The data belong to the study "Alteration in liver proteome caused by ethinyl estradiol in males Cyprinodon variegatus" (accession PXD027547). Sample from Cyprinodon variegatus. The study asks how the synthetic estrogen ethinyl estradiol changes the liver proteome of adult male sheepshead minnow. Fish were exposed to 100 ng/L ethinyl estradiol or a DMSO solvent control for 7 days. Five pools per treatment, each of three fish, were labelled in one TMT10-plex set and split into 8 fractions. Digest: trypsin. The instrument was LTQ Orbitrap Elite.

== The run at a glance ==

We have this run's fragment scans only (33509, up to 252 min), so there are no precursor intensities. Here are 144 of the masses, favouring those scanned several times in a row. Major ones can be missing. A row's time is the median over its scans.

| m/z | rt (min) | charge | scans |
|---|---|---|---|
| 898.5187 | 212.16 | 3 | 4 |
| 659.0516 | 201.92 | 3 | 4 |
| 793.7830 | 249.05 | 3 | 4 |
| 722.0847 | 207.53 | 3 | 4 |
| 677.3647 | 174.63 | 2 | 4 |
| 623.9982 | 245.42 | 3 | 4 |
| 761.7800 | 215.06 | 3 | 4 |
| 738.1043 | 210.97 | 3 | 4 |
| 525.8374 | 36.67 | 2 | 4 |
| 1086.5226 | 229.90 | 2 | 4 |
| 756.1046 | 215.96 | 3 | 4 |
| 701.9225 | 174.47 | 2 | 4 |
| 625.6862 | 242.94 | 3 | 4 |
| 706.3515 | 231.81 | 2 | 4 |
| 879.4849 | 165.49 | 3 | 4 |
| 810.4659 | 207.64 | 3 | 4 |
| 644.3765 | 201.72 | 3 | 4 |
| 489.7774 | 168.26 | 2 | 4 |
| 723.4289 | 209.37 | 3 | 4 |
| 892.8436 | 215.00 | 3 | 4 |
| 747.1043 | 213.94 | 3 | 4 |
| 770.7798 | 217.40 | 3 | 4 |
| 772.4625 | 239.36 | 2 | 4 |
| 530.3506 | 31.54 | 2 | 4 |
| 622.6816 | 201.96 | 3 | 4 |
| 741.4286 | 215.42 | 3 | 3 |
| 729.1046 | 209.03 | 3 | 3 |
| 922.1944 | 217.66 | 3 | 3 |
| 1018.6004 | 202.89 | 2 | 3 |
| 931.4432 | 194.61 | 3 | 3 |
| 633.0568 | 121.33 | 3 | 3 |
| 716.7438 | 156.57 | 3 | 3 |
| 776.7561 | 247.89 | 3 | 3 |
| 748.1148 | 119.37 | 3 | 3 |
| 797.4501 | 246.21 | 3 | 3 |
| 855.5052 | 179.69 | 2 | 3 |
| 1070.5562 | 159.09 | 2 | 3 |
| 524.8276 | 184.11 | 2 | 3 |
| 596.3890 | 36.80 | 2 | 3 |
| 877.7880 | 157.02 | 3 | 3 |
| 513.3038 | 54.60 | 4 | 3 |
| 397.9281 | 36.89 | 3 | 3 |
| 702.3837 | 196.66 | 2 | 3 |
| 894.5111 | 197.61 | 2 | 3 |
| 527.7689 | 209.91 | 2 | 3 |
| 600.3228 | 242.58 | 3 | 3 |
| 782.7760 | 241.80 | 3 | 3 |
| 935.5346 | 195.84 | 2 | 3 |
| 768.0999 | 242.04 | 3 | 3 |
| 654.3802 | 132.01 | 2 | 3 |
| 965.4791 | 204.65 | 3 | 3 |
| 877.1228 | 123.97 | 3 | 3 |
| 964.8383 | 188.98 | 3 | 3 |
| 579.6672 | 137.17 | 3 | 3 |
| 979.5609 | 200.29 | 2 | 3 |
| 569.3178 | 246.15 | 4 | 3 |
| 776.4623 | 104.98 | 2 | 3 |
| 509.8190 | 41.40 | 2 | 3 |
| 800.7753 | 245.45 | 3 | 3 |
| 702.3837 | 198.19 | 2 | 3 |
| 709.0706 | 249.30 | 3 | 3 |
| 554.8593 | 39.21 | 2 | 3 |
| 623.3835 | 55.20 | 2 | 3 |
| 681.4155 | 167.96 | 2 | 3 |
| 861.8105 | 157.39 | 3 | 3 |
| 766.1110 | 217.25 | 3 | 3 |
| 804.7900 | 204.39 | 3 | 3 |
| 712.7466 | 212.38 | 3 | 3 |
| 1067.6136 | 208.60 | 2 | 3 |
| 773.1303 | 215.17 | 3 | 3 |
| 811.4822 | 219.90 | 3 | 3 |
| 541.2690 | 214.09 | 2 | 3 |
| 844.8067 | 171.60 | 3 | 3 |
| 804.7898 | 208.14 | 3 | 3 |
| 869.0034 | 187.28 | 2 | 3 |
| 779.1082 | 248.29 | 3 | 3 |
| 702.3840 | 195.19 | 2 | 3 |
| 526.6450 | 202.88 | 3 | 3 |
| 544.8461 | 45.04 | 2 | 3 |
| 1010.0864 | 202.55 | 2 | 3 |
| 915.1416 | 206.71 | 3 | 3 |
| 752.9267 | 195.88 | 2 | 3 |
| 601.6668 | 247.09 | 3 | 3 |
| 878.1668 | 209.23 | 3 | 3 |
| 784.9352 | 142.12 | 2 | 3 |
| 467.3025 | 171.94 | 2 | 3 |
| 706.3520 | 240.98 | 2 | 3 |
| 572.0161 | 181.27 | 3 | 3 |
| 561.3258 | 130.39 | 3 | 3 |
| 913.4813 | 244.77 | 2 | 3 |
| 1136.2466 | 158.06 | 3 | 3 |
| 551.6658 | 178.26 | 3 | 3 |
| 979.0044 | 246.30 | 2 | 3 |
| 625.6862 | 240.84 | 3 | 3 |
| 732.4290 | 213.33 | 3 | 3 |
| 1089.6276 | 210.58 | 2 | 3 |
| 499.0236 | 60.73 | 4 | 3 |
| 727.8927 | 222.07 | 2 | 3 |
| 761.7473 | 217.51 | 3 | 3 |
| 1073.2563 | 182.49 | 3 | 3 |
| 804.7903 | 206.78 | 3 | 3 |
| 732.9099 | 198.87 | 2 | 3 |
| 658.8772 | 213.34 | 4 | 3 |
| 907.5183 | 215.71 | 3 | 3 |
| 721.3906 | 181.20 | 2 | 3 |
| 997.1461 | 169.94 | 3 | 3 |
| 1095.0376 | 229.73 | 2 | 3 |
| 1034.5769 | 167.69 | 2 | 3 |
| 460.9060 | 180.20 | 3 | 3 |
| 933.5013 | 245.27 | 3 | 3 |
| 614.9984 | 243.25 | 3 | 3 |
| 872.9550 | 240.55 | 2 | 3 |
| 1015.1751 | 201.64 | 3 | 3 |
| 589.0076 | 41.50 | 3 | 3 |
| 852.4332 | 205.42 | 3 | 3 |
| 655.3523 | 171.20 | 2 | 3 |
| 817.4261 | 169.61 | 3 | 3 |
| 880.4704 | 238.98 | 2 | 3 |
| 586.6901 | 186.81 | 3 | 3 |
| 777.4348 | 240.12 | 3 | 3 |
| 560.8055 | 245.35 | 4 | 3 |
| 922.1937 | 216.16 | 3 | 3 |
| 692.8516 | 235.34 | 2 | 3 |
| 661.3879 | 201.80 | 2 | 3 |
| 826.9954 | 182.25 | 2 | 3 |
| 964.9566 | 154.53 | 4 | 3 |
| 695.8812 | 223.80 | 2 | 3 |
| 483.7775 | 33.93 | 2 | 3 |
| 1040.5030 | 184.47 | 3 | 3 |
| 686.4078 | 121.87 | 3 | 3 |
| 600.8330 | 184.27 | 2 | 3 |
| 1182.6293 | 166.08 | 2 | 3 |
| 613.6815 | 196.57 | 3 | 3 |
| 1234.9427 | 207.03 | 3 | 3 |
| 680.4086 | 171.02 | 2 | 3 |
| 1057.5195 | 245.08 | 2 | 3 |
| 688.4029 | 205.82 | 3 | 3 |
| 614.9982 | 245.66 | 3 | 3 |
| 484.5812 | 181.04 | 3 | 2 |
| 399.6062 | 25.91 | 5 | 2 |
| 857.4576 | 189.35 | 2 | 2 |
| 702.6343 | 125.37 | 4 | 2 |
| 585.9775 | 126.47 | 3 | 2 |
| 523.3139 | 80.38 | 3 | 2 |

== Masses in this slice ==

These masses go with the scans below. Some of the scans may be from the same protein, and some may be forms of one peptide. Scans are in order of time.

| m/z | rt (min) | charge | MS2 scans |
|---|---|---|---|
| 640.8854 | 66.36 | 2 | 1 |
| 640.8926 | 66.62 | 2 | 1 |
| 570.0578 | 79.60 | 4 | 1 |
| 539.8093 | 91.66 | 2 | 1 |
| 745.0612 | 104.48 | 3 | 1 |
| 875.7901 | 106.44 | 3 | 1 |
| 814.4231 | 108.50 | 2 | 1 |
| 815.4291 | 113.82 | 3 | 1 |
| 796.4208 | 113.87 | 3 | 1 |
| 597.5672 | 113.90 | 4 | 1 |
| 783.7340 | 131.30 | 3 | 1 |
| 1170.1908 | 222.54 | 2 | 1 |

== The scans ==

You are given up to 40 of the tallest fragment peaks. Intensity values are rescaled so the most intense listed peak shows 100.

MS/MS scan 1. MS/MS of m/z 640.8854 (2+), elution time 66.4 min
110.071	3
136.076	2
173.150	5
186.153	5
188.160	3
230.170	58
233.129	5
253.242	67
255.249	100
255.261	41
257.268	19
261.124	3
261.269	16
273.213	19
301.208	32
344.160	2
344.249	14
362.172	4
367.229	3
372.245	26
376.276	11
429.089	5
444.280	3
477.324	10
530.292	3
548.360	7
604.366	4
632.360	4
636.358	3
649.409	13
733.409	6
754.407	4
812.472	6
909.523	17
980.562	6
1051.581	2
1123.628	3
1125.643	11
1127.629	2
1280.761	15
Fragment annotation: 230.170 whole tag, 301.208 b1, 372.245 b2, 273.213 a1, 909.523 y6, 1280.761 parent, 344.249 a2, 649.409 y4, 376.276 y1, 477.324 y2, 548.360 y3, 812.472 y5, 980.562 y7, 733.409 b5, 362.172 int(PYT), 632.360 b4, 604.366 a4, 136.076 Y immonium, 344.160 int(PYT-H2O)
Suggested sequence: (+229.16)-AAPYTATK(+229.16)
How sure: confident
Source protein: Hydroxysteroid (11-beta) dehydrogenase 1-like a (A0A3Q2EB19)

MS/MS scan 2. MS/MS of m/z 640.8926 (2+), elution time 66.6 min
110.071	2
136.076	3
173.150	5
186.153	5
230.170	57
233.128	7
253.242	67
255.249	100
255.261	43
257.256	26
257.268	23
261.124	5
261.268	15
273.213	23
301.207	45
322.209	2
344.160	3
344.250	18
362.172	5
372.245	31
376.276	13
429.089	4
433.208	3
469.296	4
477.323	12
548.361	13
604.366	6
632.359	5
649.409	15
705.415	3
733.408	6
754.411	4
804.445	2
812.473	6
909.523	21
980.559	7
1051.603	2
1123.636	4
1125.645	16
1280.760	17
Same precursor as scan 1 and at about the same time. Shared peaks include that scan's b5, y1, y2, y3, y4, y5, y6 and y7.
Fragment annotation: 230.170 whole tag, 301.207 b1, 372.245 b2, 273.213 a1, 909.523 y6, 344.250 a2, 1280.760 parent, 649.409 y4, 548.361 y3, 376.276 y1, 477.323 y2, 980.559 y7, 733.408 b5, 604.366 a4, 812.473 y5, 632.359 b4, 362.172 int(PYT), 469.296 b3, 705.415 a5, 136.076 Y immonium, 344.160 int(PYT-H2O), 433.208 int(APYT), 804.445 b6
Suggested sequence: (+229.16)-AAPYTATK(+229.16)
How sure: probable
Source protein: Hydroxysteroid (11-beta) dehydrogenase 1-like a (A0A3Q2EB19)

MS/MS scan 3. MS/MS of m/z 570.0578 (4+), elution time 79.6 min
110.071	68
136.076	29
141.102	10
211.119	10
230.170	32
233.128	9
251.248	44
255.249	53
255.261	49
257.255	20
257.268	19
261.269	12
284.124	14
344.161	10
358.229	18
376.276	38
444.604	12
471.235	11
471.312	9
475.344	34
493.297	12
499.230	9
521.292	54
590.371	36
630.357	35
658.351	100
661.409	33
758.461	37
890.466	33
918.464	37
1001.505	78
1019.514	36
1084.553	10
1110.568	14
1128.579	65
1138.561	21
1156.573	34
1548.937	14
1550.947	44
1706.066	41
Fragment annotation: 658.351 b4, 1001.505 b7-H2O, 110.071 H immonium, 1128.579 a8, 521.292 b3, 376.276 y1, 758.461 y5, 918.464 b6, 1019.514 b7, 590.371 y3, 630.357 a4, 475.344 y2, 1156.573 b8, 661.409 y4, 890.466 a6, 230.170 whole tag, 136.076 Y immonium, 1138.561 b8-H2O, 358.229 b2, 284.124 int(PAD), 493.297 a3, 499.230 int(HPYT)
Suggested sequence: (+229.16)-GAYHPYTHVYTPADVK(+229.16)
How sure: confident
Source protein: Beta-hexosaminidase (A0A3Q2CRX3)

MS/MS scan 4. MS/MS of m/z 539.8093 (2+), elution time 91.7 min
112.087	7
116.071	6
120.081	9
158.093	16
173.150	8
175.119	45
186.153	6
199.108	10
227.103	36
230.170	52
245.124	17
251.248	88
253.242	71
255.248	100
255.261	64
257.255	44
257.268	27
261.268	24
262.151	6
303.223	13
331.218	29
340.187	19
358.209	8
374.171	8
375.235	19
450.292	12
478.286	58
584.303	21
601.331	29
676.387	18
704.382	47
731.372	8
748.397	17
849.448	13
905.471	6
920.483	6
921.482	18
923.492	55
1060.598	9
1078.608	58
Fragment annotation: 1078.608 parent, 478.286 b2, 230.170 whole tag, 704.382 b4, 175.119 y1, 331.218 b1, 601.331 y5, 584.303 y5-NH3, 340.187 int(PEL), 375.235 y3, 676.387 a4, 748.397 y6, 245.124 y2-NH3, 158.093 y1-NH3, 303.223 a1, 450.292 a2, 120.081 F immonium, 374.171 int(FPE), 358.209 y3-NH3, 731.372 y6-NH3, 112.087 R-NH3 immonium, 262.151 y2
Suggested sequence: (+229.16)-TFPELSR
How sure: confident
Source protein: Beta-hexosaminidase (A0A3Q2CRX3)

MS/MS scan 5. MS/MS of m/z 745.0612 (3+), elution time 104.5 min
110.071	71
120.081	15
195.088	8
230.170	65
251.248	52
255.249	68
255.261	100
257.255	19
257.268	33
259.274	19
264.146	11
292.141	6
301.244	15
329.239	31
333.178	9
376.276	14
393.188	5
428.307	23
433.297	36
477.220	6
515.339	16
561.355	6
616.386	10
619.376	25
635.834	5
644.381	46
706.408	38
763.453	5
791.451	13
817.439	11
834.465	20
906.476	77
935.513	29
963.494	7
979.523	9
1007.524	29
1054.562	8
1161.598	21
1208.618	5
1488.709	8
Fragment annotation: 906.476 b6, 110.071 H immonium, 230.170 whole tag, 644.381 b4, 706.408 y4, 433.297 y2, 329.239 b1, 935.513 y6, 1007.524 b7, 619.376 y3, 428.307 b2, 1161.598 b9, 834.465 y5, 515.339 b3, 120.081 F immonium, 301.244 a1, 376.276 y1, 791.451 b5, 817.439 y5-NH3, 616.386 a4, 979.523 a7, 1054.562 y7-H2O, 195.088 int(GH), 292.141 int(PGH), 393.188 int(TPGH), 763.453 a5
Suggested sequence: (+229.16)-VVSEFDTPGHTQSWGK(+229.16)
How sure: confident
Source protein: Beta-hexosaminidase (A0A3Q2CRX3)

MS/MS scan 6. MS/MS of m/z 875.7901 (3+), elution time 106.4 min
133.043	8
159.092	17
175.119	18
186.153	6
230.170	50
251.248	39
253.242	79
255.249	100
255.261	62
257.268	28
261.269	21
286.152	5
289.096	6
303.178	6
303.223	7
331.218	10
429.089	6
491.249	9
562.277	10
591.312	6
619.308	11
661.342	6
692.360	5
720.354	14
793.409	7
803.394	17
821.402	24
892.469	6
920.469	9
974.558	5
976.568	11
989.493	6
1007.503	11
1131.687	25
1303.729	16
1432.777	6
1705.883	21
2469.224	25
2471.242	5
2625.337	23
Fragment annotation: 230.170 whole tag, 1131.687 y7, 821.402 b5, 2625.337 parent, 1705.883 y12, 175.119 y1, 159.092 W immonium, 803.394 b5-H2O, 1303.729 y9, 720.354 b4, 1007.503 b7, 619.308 b3, 331.218 b1, 562.277 y4, 491.249 b2, 920.469 b6, 133.043 C(cam) immonium, 793.409 a5, 303.223 a1, 661.342 y5, 1432.777 y10, 591.312 a3, 303.178 y2, 989.493 b7-H2O, 286.152 y2-NH3, 692.360 a4
Suggested sequence: (+229.16)-TC(+57.02)QTTVSWEGDK(+229.16)LVC(+57.02)VQR
How sure: confident
Source protein: Cellular retinoic acid-binding protein 1 (A0A3Q2C6M3)

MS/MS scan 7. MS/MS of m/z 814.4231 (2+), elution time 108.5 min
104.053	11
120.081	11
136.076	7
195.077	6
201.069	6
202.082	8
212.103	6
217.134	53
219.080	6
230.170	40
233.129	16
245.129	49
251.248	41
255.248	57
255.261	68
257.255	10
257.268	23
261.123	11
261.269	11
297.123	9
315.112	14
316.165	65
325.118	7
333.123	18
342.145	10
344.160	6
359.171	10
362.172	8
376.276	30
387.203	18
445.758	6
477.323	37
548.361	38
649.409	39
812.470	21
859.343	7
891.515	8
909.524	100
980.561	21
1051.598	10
Compared with scan 2, the neutral mass is about 347.06 Da heavier. Shared peaks include that scan's y1, y2, y3, y4, y5, y6 and y7.
Fragment annotation: 909.524 y6, 316.165 int(PFA), 217.134 int(PF-CO), 245.129 int(PF), 230.170 whole tag, 649.409 y4, 548.361 y3, 477.323 y2, 376.276 y1, 980.561 y7, 812.470 y5, 333.123 b3, 387.203 int(PFAA), 233.129 int(PY-CO), 315.112 b3-H2O, 261.123 int(PY), 104.053 M immonium, 120.081 F immonium, 359.171 int(NPF), 1051.598 y8, 362.172 int(PYT), 891.515 y6-H2O, 202.082 int(SN), 136.076 Y immonium, 219.080 b2, 201.069 b2-H2O, 344.160 int(PYT-H2O), 212.103 int(NP)
Suggested sequence: MSNPFAAPYTATK(+229.16)
How sure: confident
Source protein: Hydroxysteroid (11-beta) dehydrogenase 1-like a (A0A3Q2EB19)

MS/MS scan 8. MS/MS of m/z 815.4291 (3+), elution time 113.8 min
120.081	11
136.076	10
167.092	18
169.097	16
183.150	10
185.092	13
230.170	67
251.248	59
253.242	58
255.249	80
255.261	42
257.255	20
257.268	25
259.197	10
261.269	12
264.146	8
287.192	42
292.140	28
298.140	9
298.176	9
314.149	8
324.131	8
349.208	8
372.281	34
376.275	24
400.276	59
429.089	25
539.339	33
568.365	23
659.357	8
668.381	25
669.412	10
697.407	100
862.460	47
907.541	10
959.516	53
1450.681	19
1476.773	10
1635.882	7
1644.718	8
Fragment annotation: 697.407 b5, 230.170 whole tag, 400.276 b2, 959.516 y5, 862.460 y4, 287.192 b1, 372.281 a2, 539.339 y2, 292.140 int(PH(+57.02)), 668.381 y3, 376.275 y1, 568.365 b4, 169.097 int(PA), 185.092 int(SP), 120.081 F immonium, 136.076 Y immonium, 259.197 a1, 669.412 a5, 907.541 b7, 298.176 int(PLS), 298.140 int(PAE), 324.131 int(H(+57.02)E), 264.146 int(PH(+57.02)-CO)
Suggested sequence: (+229.16)-GIPAEPLSPSFC(+57.02)PH(+57.02)EYK(+229.16)
How sure: likely
Source protein: Beta-hexosaminidase (A0A3Q2CRX3), if the peptide is right

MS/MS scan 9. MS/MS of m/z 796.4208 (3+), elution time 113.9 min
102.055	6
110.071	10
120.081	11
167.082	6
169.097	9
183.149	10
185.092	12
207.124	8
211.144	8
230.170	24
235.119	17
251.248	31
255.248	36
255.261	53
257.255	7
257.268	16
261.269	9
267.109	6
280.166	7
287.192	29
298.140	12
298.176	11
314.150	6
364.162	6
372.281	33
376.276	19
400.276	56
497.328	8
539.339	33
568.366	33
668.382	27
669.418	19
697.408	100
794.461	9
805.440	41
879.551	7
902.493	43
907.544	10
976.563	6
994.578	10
Fragment annotation: 697.408 b5, 400.276 b2, 902.493 y5, 805.440 y4, 539.339 y2, 372.281 a2, 568.366 b4, 287.192 b1, 668.382 y3, 230.170 whole tag, 376.276 y1, 669.418 a5, 235.119 int(PH), 185.092 int(SP), 298.140 int(PAE), 120.081 F immonium, 298.176 int(PLS), 994.578 b8, 183.149 int(IP-CO), 907.544 b7, 110.071 H immonium, 169.097 int(PA), 794.461 b6, 497.328 b3, 211.144 int(IP), 207.124 int(PH-CO), 280.166 int(PLS-H2O), 879.551 a7, 167.082 int(SP-H2O), 102.055 E immonium, 267.109 int(HE), 976.563 b8-H2O, 364.162 int(PHE)
Suggested sequence: (+229.16)-GIPAEPLSPSFC(+57.02)PHEYK(+229.16)
How sure: confident
Source protein: Beta-hexosaminidase (A0A3Q2CRX3)

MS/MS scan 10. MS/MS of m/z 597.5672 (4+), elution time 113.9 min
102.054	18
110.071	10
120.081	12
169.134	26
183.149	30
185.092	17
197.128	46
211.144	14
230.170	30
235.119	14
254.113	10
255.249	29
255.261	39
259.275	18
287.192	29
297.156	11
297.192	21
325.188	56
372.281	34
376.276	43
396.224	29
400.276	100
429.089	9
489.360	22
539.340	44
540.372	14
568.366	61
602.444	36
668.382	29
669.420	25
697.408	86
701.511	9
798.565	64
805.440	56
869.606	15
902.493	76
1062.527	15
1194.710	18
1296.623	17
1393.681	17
The same neutral mass as scan 9, in a different charge state and at about the same time. The peaks in common include scan 9's b2, b4, b5, y1, y2, y3, y4 and y5.
Fragment annotation: 400.276 b2, 697.408 b5, 902.493 y5, 568.366 b4, 805.440 y4, 539.340 y2, 376.276 y1, 372.281 a2, 183.149 int(IP-CO), 230.170 whole tag, 287.192 b1, 668.382 y3, 102.054 E immonium, 1393.681 y9, 185.092 int(SP), 1296.623 y8, 1062.527 y6, 211.144 int(IP), 540.372 a4, 235.119 int(PH), 120.081 F immonium, 110.071 H immonium
Suggested sequence: (+229.16)-GIPAEPLSPSFC(+57.02)PHEYK(+229.16)
How sure: confident
Source protein: Beta-hexosaminidase (A0A3Q2CRX3)

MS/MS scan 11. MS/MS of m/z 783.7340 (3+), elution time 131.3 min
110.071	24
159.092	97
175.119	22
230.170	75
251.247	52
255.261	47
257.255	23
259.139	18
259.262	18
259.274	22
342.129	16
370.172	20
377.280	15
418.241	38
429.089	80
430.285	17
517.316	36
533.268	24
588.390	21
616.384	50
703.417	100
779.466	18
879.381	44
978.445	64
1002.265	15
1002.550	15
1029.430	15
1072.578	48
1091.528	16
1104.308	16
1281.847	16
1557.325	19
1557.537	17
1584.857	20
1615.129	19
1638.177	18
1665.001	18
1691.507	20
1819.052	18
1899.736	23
Fragment annotation: 703.417 b5, 159.092 W immonium, 230.170 whole tag, 978.445 y10, 616.384 b4, 1072.578 b9, 879.381 y9, 418.241 y4, 517.316 b3, 533.268 y5, 175.119 y1, 588.390 a4, 370.172 int(PSGQ), 430.285 b2, 1091.528 y11
Suggested sequence: (+229.16)-SISVSPSGQWLVSGSDDGSVR
How sure: confident
Source protein: Ribosome biogenesis protein BOP1 (BOP1, A0A3Q2DK23)

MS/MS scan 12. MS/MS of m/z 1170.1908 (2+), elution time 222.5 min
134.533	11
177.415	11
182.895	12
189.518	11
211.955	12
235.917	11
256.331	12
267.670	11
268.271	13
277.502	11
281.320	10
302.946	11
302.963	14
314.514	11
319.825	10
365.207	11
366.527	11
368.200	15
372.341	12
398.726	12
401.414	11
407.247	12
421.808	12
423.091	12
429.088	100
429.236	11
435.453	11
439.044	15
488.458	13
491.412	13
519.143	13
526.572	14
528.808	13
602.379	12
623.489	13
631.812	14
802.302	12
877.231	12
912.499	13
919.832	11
Fragment annotation: no ion series assigned
Suggested sequence: no reliable match

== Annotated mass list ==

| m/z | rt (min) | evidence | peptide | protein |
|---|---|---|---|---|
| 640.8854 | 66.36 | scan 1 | (+229.16)-AAPYTATK(+229.16) | Hydroxysteroid (11-beta) dehydrogenase 1-like a (A0A3Q2EB19) |
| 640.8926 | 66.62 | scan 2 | (+229.16)-AAPYTATK(+229.16) | Hydroxysteroid (11-beta) dehydrogenase 1-like a (A0A3Q2EB19) |
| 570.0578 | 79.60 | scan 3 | (+229.16)-GAYHPYTHVYTPADVK(+229.16) | Beta-hexosaminidase (A0A3Q2CRX3) |
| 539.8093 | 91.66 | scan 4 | (+229.16)-TFPELSR | Beta-hexosaminidase (A0A3Q2CRX3) |
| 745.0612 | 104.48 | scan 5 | (+229.16)-VVSEFDTPGHTQSWGK(+229.16) | Beta-hexosaminidase (A0A3Q2CRX3) |
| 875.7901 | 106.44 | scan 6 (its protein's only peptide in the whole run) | (+229.16)-TC(+57.02)QTTVSWEGDK(+229.16)LVC(+57.02)VQR | Cellular retinoic acid-binding protein 1 (A0A3Q2C6M3) (rests on one peptide) |
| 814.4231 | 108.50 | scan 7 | MSNPFAAPYTATK(+229.16) | Hydroxysteroid (11-beta) dehydrogenase 1-like a (A0A3Q2EB19) |
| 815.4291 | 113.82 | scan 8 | (+229.16)-GIPAEPLSPSFC(+57.02)PH(+57.02)EYK(+229.16) (uncertain) | Beta-hexosaminidase (A0A3Q2CRX3), if the peptide is right |
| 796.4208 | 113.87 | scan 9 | (+229.16)-GIPAEPLSPSFC(+57.02)PHEYK(+229.16) | Beta-hexosaminidase (A0A3Q2CRX3) |
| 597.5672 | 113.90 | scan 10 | (+229.16)-GIPAEPLSPSFC(+57.02)PHEYK(+229.16) | Beta-hexosaminidase (A0A3Q2CRX3) |
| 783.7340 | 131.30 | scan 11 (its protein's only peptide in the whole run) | (+229.16)-SISVSPSGQWLVSGSDDGSVR | BOP1 (rests on one peptide) |
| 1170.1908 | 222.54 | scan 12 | not assigned | - |

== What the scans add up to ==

- Scans 1, 2 and 7: 2 peptides of Hydroxysteroid (11-beta) dehydrogenase 1-like a (A0A3Q2EB19). These scans cover residues 174-186 of its 287 residues.
- Scans 3, 4, 5, 9 and 10: 4 peptides of Beta-hexosaminidase (A0A3Q2CRX3). These scans cover residues 235-241, 243-258, 271-286 and 528-544 of its 546 residues. Scan 8 may belong here too.